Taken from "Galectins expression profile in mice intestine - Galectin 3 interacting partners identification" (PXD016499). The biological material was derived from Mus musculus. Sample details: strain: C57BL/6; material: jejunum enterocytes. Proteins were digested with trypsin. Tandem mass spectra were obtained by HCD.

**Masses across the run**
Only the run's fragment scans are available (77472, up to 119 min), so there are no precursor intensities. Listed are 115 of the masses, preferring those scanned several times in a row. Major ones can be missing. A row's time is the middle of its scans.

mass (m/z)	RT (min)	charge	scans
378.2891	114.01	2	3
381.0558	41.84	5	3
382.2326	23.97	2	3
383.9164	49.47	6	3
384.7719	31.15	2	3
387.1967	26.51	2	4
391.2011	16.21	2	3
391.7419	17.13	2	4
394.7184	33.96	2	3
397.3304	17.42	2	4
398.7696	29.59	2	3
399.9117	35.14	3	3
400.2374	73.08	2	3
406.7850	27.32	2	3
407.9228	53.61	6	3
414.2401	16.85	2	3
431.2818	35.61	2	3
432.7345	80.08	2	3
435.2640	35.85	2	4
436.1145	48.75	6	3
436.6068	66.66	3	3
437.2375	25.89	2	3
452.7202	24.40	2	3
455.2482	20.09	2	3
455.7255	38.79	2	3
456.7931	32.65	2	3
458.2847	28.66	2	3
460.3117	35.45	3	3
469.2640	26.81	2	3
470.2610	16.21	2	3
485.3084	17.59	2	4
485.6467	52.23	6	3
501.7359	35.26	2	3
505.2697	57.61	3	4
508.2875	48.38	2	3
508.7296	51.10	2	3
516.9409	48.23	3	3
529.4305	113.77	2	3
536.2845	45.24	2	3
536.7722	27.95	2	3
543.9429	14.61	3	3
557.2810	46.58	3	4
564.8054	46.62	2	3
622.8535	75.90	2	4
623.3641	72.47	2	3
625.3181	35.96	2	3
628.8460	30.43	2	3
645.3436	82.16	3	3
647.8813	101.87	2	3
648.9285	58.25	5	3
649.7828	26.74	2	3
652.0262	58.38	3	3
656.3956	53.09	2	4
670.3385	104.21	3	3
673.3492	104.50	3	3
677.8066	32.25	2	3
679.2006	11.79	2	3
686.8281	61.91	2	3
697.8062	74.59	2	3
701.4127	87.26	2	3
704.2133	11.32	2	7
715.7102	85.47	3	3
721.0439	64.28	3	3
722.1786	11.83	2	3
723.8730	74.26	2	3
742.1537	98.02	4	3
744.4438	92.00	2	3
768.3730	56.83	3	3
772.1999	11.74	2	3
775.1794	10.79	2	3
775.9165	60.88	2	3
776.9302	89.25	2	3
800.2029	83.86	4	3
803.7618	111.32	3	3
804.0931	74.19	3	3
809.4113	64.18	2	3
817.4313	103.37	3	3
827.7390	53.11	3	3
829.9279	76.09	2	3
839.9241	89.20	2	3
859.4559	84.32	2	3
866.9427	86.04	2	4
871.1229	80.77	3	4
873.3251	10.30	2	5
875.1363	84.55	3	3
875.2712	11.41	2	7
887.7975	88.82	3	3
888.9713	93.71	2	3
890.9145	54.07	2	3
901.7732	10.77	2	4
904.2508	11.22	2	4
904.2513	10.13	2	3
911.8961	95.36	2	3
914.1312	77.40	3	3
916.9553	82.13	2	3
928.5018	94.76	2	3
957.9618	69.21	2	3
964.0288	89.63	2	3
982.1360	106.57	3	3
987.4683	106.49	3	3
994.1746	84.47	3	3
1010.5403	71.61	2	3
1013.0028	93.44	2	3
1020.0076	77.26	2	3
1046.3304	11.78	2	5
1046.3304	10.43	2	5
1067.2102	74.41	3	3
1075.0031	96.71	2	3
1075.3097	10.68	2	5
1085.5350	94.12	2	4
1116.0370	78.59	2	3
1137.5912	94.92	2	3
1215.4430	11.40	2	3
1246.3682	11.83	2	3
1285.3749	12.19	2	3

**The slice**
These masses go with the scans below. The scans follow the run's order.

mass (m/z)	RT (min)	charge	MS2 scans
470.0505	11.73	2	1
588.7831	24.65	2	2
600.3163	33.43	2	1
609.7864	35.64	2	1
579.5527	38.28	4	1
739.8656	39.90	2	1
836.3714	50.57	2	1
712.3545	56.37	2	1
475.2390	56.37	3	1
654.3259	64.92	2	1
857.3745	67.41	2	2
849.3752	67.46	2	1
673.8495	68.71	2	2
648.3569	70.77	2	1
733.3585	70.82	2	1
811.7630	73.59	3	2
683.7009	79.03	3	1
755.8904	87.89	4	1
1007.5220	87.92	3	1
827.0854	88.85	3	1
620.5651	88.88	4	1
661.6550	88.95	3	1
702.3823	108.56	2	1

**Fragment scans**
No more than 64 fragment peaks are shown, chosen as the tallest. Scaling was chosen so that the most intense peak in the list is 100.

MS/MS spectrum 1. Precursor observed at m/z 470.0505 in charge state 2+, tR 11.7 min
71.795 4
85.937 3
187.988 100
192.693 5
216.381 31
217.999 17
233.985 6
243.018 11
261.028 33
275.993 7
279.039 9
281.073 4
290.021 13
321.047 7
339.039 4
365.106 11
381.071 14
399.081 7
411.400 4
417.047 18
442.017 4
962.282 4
Ranked matches: none found

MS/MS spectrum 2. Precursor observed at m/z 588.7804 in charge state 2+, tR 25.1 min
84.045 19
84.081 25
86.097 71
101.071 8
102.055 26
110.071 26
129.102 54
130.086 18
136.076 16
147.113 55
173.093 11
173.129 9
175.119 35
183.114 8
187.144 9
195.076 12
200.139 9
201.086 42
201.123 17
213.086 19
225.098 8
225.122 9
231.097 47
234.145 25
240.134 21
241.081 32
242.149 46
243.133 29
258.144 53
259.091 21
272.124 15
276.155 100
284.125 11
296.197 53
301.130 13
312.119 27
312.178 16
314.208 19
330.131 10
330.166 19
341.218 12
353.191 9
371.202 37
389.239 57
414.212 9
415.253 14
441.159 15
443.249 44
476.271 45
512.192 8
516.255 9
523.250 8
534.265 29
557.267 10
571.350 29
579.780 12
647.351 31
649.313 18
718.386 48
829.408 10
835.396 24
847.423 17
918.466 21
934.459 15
Ranked matches:
#1 EEAEALYHSK, secure, 99%
Peak annotations: y1 147.113, y2 234.145, y3 371.202, y4 534.265, y5 647.351, y6 718.386, y7 847.423, y8 918.466, b2 259.091, b3 330.131, y1-H2O 129.102, y1-NH3 130.086, y3-H2O 353.191, y4-H2O 516.255, y7-H2O 829.408, b2-H2O 241.081, b3-H2O 312.119, b4-H2O 441.159, b5-H2O 512.192, a1 102.055, a2 231.097, prec-H2O++ 579.780, internal-AEA 272.124, internal-LYH 414.212, imm E-H2O 84.045, imm K-NH3 84.081, imm L/I 86.097, imm H 110.071, imm Y 136.076

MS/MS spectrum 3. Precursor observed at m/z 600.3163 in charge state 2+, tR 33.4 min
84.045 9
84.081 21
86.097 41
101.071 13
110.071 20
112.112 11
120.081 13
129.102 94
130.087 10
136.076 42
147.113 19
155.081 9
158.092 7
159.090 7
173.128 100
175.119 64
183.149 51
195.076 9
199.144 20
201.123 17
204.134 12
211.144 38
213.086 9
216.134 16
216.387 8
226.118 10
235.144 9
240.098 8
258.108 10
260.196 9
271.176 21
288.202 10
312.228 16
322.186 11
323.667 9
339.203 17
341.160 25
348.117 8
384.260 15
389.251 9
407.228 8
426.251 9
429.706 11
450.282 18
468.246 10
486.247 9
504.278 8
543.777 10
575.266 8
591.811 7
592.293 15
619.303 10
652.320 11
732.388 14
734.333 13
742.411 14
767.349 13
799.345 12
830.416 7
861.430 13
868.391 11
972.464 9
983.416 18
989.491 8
Ranked matches:
#1 (+26)-LAQELDDGKGK, favoured, 65%
Peak annotations: y1 147.113, y2 204.134, y4 389.251, y5 504.278, y6 619.303, y7 732.388, y8 861.430, y9 989.491, b2 211.144, b3 339.203, b4 468.246, y1-H2O 129.102, y1-NH3 130.087, y9-NH3 972.464, y9-H2O++ 486.247, a1 112.112, a2 183.149, imm E-H2O 84.045, imm K-NH3 84.081, imm L/I 86.097, imm Q 101.071

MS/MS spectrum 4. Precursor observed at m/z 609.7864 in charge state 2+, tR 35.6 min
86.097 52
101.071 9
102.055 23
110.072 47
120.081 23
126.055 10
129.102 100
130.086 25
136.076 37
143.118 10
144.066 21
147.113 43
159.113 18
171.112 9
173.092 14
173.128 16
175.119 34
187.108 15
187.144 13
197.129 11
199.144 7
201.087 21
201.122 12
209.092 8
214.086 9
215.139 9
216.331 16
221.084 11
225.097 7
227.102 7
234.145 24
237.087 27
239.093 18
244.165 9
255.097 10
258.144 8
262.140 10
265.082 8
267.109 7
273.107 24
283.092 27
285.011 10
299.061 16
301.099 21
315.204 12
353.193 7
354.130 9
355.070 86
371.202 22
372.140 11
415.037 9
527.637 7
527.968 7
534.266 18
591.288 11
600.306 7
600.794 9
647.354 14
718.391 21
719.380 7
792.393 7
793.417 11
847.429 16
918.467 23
Relative to scan 2, this peptide measures about 42.01 Da heavier. Shared peaks include scan 2's y1, y2, y3, y4, y5, y6, y7 and y8. Moved by the same mass: that scan's b2 to 301.099, b3 to 372.140.
Ranked matches:
#1 (ac)-EEAEALYHSK, favoured, 80%
Peak annotations: y1 147.113, y2 234.145, y3 371.202, y4 534.266, y5 647.354, y6 718.391, y7 847.429, y8 918.467, b2 301.099, b3 372.140, y1-H2O 129.102, y1-NH3 130.086, y3-H2O 353.193, b2-H2O 283.092, b3-H2O 354.130, a1 144.066, a2 273.107, imm L/I 86.097, imm E 102.055, imm H 110.072, imm Y 136.076

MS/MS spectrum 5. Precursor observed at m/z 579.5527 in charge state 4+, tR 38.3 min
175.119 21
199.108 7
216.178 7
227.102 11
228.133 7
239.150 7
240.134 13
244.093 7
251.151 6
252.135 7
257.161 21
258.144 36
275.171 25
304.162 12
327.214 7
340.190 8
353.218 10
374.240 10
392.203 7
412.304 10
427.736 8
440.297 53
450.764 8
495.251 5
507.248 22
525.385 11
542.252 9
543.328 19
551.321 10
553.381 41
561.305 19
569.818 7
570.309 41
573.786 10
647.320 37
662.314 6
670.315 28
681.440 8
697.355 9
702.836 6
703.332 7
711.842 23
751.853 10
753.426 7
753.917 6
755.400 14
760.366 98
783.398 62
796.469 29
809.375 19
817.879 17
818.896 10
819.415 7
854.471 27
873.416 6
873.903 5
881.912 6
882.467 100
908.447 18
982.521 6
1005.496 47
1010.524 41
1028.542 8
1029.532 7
Ranked matches: none found
Some peaks fit a peptide that may have been co-isolated: GPPVFTQEER [z=2] - y1 175.119, b3 252.135, y2 304.162, y5 662.314, y6 809.375, y7 908.447, y8 1005.496

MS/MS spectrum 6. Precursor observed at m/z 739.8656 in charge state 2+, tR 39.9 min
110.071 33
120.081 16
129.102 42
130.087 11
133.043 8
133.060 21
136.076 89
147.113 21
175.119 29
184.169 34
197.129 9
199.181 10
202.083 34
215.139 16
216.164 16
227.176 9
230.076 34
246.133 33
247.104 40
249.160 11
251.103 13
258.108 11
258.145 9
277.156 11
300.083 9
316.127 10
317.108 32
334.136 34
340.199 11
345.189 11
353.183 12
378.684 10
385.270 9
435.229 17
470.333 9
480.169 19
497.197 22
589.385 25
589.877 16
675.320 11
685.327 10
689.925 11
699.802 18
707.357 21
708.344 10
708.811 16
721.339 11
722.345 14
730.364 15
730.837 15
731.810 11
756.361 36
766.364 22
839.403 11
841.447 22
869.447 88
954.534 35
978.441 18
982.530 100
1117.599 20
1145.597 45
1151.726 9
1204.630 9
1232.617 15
Ranked matches:
#1 TSRPENAIIYSNN, secure, 99%
Peak annotations: y1 133.060, y2 247.104, y3 334.136, y4 497.197, b3 345.189, b6 685.327, b7 756.361, b7++ 378.684, b8 869.447, b8++ 435.229, b9 982.530, b10 1145.597, b11 1232.617, y2-NH3 230.076, y3-H2O 316.127, y3-NH3 317.108, y4-NH3 480.169, a8 841.447, a9 954.534, a10 1117.599, a11 1204.630, internal-II-CO 199.181, internal-SN 202.083, internal-II 227.176, internal-IY-CO 249.160, internal-YS 251.103, internal-IY 277.156, imm Y 136.076

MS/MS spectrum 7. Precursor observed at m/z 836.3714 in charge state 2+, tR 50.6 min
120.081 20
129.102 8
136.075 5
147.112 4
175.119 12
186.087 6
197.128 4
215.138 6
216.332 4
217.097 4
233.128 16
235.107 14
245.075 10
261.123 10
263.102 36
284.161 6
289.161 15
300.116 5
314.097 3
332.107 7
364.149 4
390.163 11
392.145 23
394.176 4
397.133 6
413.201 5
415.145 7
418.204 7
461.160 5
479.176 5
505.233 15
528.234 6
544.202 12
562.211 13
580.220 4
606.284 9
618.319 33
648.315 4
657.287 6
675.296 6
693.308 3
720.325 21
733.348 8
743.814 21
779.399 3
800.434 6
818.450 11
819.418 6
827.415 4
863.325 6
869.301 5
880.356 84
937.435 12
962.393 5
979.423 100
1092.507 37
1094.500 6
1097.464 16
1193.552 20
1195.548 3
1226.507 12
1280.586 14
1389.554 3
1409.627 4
Ranked matches:
#1 FDESTIVC(cam)NTSEGGR, secure, 99%
Peak annotations: y1 175.119, y3 289.161, y4 418.204, y5 505.233, y6 606.284, y7 720.325, y8 880.356, y9 979.423, y10 1092.507, y11 1193.552, y12 1280.586, y13 1409.627, b2 263.102, b3 392.145, b4 479.176, b5 580.220, b6 693.308, y8-NH3 863.325, y9-NH3 962.393, b4-H2O 461.160, b5-H2O 562.211, b6-H2O 675.296, a2 235.107, a3 364.149, internal-TI-H2O 197.128, internal-TI 215.138, internal-DE 245.075, internal-DES-H2O 314.097, internal-DES 332.107, imm F 120.081

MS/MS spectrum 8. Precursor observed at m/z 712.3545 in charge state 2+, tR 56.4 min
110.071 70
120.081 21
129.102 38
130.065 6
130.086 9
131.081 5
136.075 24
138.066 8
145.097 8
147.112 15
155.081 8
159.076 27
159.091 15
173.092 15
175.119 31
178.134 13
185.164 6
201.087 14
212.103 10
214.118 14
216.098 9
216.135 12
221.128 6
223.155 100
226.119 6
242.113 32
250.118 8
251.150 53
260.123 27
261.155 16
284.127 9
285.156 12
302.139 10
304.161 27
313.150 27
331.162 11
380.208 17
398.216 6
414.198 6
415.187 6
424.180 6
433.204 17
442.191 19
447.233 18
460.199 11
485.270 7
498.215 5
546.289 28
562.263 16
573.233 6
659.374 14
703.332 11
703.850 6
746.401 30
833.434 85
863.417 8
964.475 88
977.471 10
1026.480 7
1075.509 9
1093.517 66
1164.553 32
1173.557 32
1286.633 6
Ranked matches:
#1 HIFYSTIDWNK, secure, 99%
Peak annotations: y1 147.112, y2 261.155, y3 447.233, y4 562.263, y7 863.417, y8 1026.480, y9 1173.557, y10 1286.633, b2 251.150, b3 398.216, b8 977.471, y1-H2O 129.102, y1-NH3 130.086, b3-H2O 380.208, a2 223.155, imm H 110.071, imm F 120.081, imm Y 136.075, imm W 159.091

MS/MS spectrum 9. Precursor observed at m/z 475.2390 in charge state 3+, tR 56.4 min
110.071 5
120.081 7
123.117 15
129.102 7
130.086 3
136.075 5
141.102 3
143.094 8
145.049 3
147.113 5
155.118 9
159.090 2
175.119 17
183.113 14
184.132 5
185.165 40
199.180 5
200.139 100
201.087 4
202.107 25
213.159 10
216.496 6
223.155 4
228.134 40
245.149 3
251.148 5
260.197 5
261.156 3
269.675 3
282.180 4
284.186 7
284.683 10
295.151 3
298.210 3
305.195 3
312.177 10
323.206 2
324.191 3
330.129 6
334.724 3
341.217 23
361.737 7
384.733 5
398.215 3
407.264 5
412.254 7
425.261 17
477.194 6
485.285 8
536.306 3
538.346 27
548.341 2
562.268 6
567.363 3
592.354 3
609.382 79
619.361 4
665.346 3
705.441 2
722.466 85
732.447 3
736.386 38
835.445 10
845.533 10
Same neutral mass as scan 8, in a different charge state and at about the same time. Shared peaks include that scan's b2, b3, y1, y2 and y4.
Ranked matches:
#1 HIFYSTIDWNK, probable, 90%
Peak annotations: y1 147.113, y2 261.156, y4 562.268, b2 251.148, b3 398.215, y1-H2O 129.102, y1-NH3 130.086, a2 223.155, imm H 110.071, imm F 120.081, imm Y 136.075, imm W 159.090
Likely also present: IVAEEFLK [z=2] - b2 213.159, y2 260.197, y3 407.264, y4 536.306, y5 665.346, y6 736.386

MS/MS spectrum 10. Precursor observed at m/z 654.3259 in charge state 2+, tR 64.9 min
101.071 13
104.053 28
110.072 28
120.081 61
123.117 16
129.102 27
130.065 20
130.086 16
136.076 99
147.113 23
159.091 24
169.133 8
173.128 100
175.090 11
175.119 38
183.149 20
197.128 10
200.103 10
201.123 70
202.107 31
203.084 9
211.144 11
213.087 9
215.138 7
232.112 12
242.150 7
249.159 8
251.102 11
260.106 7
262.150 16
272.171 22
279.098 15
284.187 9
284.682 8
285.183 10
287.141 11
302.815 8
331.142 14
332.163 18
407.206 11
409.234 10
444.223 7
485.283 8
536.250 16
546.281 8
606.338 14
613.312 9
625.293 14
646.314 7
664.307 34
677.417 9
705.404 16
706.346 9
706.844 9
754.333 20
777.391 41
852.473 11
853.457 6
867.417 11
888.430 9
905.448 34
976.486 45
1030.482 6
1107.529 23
Ranked matches:
#1 SLMAQLQETMR, secure, 99%
Peak annotations: y1 175.119, y3 407.206, y4 536.250, y5 664.307, y6 777.391, y7 905.448, y8 976.486, y9 1107.529, b2 201.123, b3 332.163, y7-NH3 888.430, y7-H2O++ 444.223, a2 173.128, internal-MAQ 331.142, imm Q 101.071, imm M 104.053

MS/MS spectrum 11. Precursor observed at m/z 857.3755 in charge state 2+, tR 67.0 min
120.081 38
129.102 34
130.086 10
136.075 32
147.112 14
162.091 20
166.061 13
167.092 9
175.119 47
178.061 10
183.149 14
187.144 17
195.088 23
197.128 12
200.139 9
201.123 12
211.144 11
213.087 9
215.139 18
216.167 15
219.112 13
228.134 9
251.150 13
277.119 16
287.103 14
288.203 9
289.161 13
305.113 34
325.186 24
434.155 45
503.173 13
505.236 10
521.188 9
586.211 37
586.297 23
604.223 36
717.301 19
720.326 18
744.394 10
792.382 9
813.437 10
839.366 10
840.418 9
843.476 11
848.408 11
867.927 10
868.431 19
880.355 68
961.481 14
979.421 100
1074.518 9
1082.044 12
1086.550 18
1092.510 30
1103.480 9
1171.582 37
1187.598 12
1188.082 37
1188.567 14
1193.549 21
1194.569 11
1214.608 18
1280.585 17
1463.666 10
Relative to scan 7, the neutral mass is about 42.01 Da heavier. Recurring here: that scan's y3, y5, y7, y8, y9, y10, y11 and y12. Shifted by that mass: that scan's b2 to 305.113, b3 to 434.155, b4 to 521.188.
Ranked matches:
#1 (ac)-FDESTIVC(cam)NTSEGGR, probable, 85%
Peak annotations: y1 175.119, y3 289.161, y5 505.236, y7 720.326, y8 880.355, y9 979.421, y10 1092.510, y11 1193.549, y12 1280.585, b2 305.113, b3 434.155, b4 521.188, b2-H2O 287.103, b4-H2O 503.173, b5-H2O 604.223, b6-H2O 717.301, a1 162.091, a2 277.119, internal-TI-CO 187.144, internal-TI-H2O 197.128, internal-TI 215.139, imm F 120.081

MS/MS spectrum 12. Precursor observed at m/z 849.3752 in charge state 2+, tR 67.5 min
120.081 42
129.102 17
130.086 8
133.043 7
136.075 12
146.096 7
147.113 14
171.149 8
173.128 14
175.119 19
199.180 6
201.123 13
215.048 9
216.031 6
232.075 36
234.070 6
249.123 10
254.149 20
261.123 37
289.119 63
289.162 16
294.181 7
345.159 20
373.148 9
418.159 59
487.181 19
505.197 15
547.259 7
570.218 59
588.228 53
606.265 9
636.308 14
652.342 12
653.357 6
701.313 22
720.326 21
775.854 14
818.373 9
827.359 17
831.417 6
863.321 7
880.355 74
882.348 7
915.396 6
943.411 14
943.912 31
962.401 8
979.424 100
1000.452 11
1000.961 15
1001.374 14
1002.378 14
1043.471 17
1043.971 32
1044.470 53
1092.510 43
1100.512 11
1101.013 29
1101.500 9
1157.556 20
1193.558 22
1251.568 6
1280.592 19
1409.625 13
Against scan 7, this peptide measures about 26.01 Da heavier. The peaks in common include scan 7's y3, y7, y8, y9, y10, y11, y12 and y13. Moved by the same mass: that scan's b3 to 418.159, b4 to 505.197.
Ranked matches:
#1 (+26)-FDESTIVC(cam)NTSEGGR, probable, 85%
Peak annotations: y1 175.119, y3 289.162, y7 720.326, y8 880.355, y9 979.424, y10 1092.510, y11 1193.558, y12 1280.592, y13 1409.625, b2 289.119, b3 418.159, b4 505.197, y9-NH3 962.401, b4-H2O 487.181, b5-H2O 588.228, b6-H2O 701.313, a1 146.096, a2 261.123, imm F 120.081, imm C(cam) 133.043

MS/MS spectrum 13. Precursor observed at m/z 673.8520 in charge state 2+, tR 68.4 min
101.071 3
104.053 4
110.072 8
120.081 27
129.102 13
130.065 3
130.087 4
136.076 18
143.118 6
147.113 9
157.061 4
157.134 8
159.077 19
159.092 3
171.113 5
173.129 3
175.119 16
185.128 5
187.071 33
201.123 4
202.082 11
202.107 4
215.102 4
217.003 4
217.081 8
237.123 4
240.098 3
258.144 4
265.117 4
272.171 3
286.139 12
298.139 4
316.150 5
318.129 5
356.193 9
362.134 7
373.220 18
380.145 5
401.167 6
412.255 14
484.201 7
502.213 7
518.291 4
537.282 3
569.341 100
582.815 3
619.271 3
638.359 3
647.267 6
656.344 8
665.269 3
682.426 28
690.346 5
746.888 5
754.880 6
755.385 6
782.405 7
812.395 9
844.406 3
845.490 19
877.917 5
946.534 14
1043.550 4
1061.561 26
Ranked matches:
#1 DAVDTYIPVPTR, secure, 99%
Peak annotations: y1 175.119, y3 373.220, y5 569.341, y6 682.426, y7 845.490, y8 946.534, y9 1061.561, b2 187.071, b3 286.139, b4 401.167, b5 502.213, y3-NH3 356.193, y9-H2O 1043.550, b5-H2O 484.201, b6-H2O 647.267, a2 159.077, a3 258.144, internal-AV-CO 143.118, internal-AV 171.113, internal-VD 215.102, internal-DT 217.081, internal-TY-CO 237.123, internal-TY 265.117, internal-VDT-H2O 298.139, internal-VDT 316.150, internal-DTY-H2O 362.134, internal-DTY 380.145, imm Y 136.076

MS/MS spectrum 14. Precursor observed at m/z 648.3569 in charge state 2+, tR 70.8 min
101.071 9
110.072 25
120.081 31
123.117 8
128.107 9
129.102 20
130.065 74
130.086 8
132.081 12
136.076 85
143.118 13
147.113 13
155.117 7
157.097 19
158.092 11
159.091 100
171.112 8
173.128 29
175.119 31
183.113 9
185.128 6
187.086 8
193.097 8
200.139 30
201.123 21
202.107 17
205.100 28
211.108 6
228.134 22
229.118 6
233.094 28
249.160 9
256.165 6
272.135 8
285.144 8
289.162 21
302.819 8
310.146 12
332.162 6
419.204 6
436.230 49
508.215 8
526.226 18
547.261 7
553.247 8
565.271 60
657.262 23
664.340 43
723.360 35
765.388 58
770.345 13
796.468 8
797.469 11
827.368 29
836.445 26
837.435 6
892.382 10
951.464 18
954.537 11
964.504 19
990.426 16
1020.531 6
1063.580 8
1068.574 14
Ranked matches:
#1 NLNGTLH(ox)ELLR, outside chance, 35%
Peak annotations: y1 175.119, y6 796.468, y8 954.537, y9 1068.574, b2 228.134, y1-NH3 158.092, b2-NH3 211.108, a2 200.139, imm H 110.072

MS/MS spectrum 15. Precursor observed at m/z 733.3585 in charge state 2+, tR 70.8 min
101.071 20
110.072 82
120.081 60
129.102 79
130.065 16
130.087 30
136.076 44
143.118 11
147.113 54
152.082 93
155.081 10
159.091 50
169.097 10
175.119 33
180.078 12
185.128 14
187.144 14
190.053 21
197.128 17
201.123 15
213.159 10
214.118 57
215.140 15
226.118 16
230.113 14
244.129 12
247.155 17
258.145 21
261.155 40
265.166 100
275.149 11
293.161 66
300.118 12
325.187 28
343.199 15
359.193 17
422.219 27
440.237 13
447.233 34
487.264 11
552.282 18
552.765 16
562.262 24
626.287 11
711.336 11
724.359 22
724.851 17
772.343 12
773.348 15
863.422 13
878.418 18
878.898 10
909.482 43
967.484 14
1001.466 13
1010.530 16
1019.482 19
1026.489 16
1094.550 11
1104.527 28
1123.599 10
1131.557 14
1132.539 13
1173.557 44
Against scan 9, this peptide measures about 42.01 Da heavier. Shared peaks include that scan's y1, y2 and y4. Moved by the same mass: that scan's b2 to 293.161.
Ranked matches:
#1 (ac)-HIFYSTIDWNK, favoured, 80%
Peak annotations: y1 147.113, y2 261.155, y3 447.233, y4 562.262, y7 863.422, y8 1026.489, y9 1173.557, b1 180.078, b2 293.161, b8 1019.482, y1-H2O 129.102, y1-NH3 130.087, y2-NH3 244.129, b2-H2O 275.149, b3-H2O 422.219, b8-H2O 1001.466, a1 152.082, a2 265.166, prec-H2O++ 724.359, prec-NH3++ 724.851, internal-TI-CO 187.144, internal-TI-H2O 197.128, internal-TI 215.140, imm H 110.072, imm F 120.081, imm Y 136.076, imm W 159.091

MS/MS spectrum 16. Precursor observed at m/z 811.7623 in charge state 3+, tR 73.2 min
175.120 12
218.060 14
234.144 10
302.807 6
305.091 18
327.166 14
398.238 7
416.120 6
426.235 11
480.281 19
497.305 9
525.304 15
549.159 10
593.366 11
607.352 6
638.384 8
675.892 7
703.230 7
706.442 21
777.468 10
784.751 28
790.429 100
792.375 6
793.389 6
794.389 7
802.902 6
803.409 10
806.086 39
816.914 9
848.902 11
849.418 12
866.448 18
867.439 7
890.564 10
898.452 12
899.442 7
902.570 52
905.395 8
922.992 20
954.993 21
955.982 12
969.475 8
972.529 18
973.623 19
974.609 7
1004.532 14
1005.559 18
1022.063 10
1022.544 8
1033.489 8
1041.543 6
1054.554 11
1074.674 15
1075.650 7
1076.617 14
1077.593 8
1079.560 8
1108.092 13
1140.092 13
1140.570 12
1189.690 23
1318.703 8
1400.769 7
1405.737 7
Ranked matches:
#1 DRPFM(ox)GGQKPNLADLAVYGVLR, probable, 90%
Peak annotations: y1 175.120, y5 607.352, y7 777.468, y9 1005.559, y10 1076.617, y11 1189.690, y13 1400.769, b8 905.395, b9 1033.489, prec-CH4SO+++ 790.429, prec-NH3+++ 806.086
Likely also present: C(cam)GSEDTAPVIIFVSK [z=2] - b2 218.060, y2 234.144, b3 305.091, y4 480.281, b5 549.159, y5 593.366, y8 902.570

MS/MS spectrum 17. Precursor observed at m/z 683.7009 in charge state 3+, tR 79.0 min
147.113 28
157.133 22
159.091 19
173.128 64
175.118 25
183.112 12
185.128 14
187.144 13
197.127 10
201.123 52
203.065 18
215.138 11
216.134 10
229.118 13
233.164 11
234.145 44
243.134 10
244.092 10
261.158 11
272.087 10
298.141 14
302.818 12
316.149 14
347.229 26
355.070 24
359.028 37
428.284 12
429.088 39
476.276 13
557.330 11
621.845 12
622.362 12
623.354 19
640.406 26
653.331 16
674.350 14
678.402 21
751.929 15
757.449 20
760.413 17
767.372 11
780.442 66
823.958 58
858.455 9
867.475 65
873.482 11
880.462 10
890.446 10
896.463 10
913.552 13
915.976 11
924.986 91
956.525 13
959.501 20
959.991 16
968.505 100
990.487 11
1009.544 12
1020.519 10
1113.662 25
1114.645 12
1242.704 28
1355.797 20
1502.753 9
Ranked matches:
#1 LSDSSGFLESIRPALELSK, secure, 99%
Peak annotations: y1 147.113, y2 234.145, y3 347.229, y4 476.276, y7 757.449, y8 913.552, y10 1113.662, y10++ 557.330, y11 1242.704, y12 1355.797, y12++ 678.402, y13++ 751.929, y14++ 780.442, y15++ 823.958, y16++ 867.475, y17++ 924.986, y18++ 968.505, b2 201.123, b3 316.149, y2-H2O 216.134, y17-H2O++ 915.976, y18-H2O++ 959.501, y18-NH3++ 959.991, b2-H2O 183.112, b3-H2O 298.141, a2 173.128, internal-AL-CO 157.133, internal-AL 185.128, internal-SD 203.065, internal-LE-CO 215.138, internal-FL-CO 233.164, internal-LE 243.134, internal-FL 261.158

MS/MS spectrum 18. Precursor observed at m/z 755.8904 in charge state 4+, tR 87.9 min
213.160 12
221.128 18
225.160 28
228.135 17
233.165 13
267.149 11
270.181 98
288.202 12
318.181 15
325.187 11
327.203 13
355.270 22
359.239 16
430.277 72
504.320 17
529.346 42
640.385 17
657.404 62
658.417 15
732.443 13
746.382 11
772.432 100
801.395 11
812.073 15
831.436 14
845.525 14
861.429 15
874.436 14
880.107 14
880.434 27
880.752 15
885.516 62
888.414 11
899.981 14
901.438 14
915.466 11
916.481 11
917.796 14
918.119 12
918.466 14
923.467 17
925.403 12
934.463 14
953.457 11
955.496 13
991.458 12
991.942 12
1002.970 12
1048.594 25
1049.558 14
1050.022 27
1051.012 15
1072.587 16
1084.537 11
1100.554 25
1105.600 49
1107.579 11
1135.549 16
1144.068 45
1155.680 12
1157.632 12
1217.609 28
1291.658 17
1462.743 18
Ranked matches:
#1 LGVLGFFSTGDQHAKGNWGYLDQVAALR, secure, 99%
Peak annotations: y2 288.202, y3 359.239, y4 430.277, y5 529.346, y6 657.404, y7 772.432, y8 885.516, y9 1048.594, y10 1105.600, y11 1291.658, y13 1462.743, y15++ 831.436, y16++ 899.981, y19++ 1050.022, y20++ 1100.554, y21++ 1144.068, y22++ 1217.609, y22+++ 812.073, y24+++ 880.107, y25+++ 917.796, b3 270.181, y6-NH3 640.385, y17-NH3++ 955.496, y21-NH3++ 1135.549, internal-VL 213.160, internal-QV 228.135, internal-LGF 318.181, internal-GVLG 327.203, y24+++ M+1 880.434

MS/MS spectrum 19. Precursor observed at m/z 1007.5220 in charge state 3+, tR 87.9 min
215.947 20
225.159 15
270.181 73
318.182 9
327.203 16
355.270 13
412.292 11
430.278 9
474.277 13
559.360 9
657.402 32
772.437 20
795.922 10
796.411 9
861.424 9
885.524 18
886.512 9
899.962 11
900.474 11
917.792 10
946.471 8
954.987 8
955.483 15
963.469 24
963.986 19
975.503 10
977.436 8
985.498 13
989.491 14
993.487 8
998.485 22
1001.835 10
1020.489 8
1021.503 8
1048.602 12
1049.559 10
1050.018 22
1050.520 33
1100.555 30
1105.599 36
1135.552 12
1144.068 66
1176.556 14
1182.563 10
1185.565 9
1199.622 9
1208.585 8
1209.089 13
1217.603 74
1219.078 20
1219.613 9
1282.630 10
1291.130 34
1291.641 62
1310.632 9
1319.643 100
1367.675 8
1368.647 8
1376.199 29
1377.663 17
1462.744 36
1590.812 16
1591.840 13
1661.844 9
Same neutral mass as scan 18, in a different charge state and at about the same time. Recurring here: scan 18's y10, y13, y16++, y19++, y20++, y21++, y22++ and y25+++.
Ranked matches:
#1 LGVLGFFSTGDQHAKGNWGYLDQVAALR, secure, 99%
Peak annotations: y4 430.278, y6 657.402, y7 772.437, y8 885.524, y10 1105.599, y13 1462.744, y14 1590.812, y14++ 795.922, y15 1661.844, y16++ 899.962, y17++ 963.986, y18++ 1021.503, y19++ 1050.018, y20++ 1100.555, y21++ 1144.068, y22++ 1217.603, y23++ 1291.130, y24++ 1319.643, y25++ 1376.199, y25+++ 917.792, b3 270.181, b22++ 1182.563, y17-H2O++ 954.987, y17-NH3++ 955.483, y21-NH3++ 1135.552, y22-H2O++ 1208.585, y22-NH3++ 1209.089, y23-NH3++ 1282.630, y24-H2O++ 1310.632, y25-NH3++ 1367.675, prec-NH3+++ 1001.835, internal-LGF 318.182, internal-GVLG 327.203, y19++ M+1 1050.520, y23++ M+1 1291.641

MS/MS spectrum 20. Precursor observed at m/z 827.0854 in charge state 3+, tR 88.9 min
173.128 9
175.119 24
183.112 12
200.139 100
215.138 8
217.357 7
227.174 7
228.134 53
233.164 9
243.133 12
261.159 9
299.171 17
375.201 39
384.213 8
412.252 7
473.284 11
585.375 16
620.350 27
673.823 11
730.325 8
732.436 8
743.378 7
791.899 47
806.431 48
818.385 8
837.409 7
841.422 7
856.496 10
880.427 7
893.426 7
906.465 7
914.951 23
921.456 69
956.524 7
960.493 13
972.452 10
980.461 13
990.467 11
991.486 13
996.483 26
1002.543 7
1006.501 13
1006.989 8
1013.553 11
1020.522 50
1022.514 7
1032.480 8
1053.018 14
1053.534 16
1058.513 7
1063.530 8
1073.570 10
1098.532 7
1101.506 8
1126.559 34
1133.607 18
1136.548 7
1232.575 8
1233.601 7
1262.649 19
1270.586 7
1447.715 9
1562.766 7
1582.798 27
Ranked matches:
#1 NIFIYHEDGKEIVDWFNALR, secure, 99%
Peak annotations: y1 175.119, y4 473.284, y5 620.350, y6 806.431, y7 921.456, y8 1020.522, y9 1133.607, y10 1262.649, y15++ 914.951, y16++ 996.483, y17++ 1053.018, y18++ 1126.559, b2 228.134, b3 375.201, b8 1032.480, b11++ 673.823, b14++ 837.409, a2 200.139, internal-EI-CO 215.138, internal-IF-CO 233.164, internal-EI 243.133, internal-IF 261.159, internal-NAL 299.171

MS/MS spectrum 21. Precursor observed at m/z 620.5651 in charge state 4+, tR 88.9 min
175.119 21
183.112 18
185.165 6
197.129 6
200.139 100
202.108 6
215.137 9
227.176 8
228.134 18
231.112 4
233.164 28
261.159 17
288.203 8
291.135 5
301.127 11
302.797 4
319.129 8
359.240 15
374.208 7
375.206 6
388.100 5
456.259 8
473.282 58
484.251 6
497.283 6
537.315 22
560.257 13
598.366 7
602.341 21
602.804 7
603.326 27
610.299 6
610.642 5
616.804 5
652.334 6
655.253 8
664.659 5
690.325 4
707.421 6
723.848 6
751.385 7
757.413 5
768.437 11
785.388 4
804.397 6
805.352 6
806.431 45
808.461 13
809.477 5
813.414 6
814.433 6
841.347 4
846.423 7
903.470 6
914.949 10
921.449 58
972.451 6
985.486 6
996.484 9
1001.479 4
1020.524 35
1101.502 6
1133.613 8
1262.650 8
The same neutral mass as scan 20, at another charge and at about the same time. Recurring here: that scan's y4, y6, y7, y8, y9, y10, y15++ and y16++.
Ranked matches:
#1 NIFIYHEDGKEIVDWFNALR, secure, 99%
Peak annotations: y1 175.119, y2 288.203, y3 359.240, y4 473.282, y6 806.431, y7 921.449, y8 1020.524, y9 1133.613, y10 1262.650, y14++ 846.423, y15++ 914.949, y15+++ 610.299, y16++ 996.484, y16+++ 664.659, y18+++ 751.385, b2 228.134, b3 375.206, y4-NH3 456.259, y5-NH3 603.326, a2 200.139, internal-IF-CO 233.164, internal-IF 261.159, internal-YH 301.127

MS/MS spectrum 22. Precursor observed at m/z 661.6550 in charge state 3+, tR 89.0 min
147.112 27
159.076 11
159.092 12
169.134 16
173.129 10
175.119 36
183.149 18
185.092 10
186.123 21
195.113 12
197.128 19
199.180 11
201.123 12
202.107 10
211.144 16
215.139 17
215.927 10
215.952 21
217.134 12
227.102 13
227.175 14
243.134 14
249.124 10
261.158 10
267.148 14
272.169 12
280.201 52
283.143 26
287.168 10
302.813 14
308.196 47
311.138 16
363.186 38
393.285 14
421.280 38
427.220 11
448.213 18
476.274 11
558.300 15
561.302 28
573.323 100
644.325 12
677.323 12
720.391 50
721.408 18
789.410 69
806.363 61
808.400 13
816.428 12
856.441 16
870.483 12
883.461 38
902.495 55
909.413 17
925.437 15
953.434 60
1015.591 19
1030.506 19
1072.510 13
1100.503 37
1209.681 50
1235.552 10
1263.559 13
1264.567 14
Ranked matches:
#1 EDRYIEFFYFPISEK, secure, 99%
Peak annotations: y1 147.112, y3 363.186, y4 476.274, y5 573.323, y5++ 287.168, y6 720.391, y7 883.461, b5 677.323, b6 806.363, b7 953.434, b8 1100.503, b9 1263.559, a7 925.437, a8 1072.510, internal-PISE 427.220, b9 M+1 1264.567

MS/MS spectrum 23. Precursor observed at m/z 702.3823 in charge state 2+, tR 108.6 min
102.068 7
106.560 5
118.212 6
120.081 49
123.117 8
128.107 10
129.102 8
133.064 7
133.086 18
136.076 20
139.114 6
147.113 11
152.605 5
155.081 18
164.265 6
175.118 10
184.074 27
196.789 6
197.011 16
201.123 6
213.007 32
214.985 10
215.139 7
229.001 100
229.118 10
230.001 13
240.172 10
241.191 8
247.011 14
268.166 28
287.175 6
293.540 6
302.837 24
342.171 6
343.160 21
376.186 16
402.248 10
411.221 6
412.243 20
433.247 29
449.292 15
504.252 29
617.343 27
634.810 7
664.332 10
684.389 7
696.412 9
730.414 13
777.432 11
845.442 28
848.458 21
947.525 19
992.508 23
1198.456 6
Ranked matches: not identified

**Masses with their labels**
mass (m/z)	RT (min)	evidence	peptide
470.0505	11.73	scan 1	unassigned
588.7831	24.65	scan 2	EEAEALYHSK
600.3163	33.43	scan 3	(+26)-LAQELDDGKGK (uncertain)
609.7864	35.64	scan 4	(ac)-EEAEALYHSK (uncertain)
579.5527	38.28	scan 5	unassigned
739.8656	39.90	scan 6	TSRPENAIIYSNN
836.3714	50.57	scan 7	FDESTIVC(cam)NTSEGGR
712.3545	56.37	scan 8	HIFYSTIDWNK
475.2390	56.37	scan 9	HIFYSTIDWNK
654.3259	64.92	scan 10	SLMAQLQETMR
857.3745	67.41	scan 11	(ac)-FDESTIVC(cam)NTSEGGR
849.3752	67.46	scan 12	(+26)-FDESTIVC(cam)NTSEGGR
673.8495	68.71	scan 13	DAVDTYIPVPTR
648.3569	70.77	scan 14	NLNGTLH(ox)ELLR (only a guess)
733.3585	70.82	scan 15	(ac)-HIFYSTIDWNK (uncertain)
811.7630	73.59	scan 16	DRPFM(ox)GGQKPNLADLAVYGVLR
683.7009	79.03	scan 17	LSDSSGFLESIRPALELSK
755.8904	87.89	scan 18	LGVLGFFSTGDQHAKGNWGYLDQVAALR
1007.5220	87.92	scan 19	LGVLGFFSTGDQHAKGNWGYLDQVAALR
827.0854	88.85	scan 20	NIFIYHEDGKEIVDWFNALR
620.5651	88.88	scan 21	NIFIYHEDGKEIVDWFNALR
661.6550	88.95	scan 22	EDRYIEFFYFPISEK
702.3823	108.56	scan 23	unassigned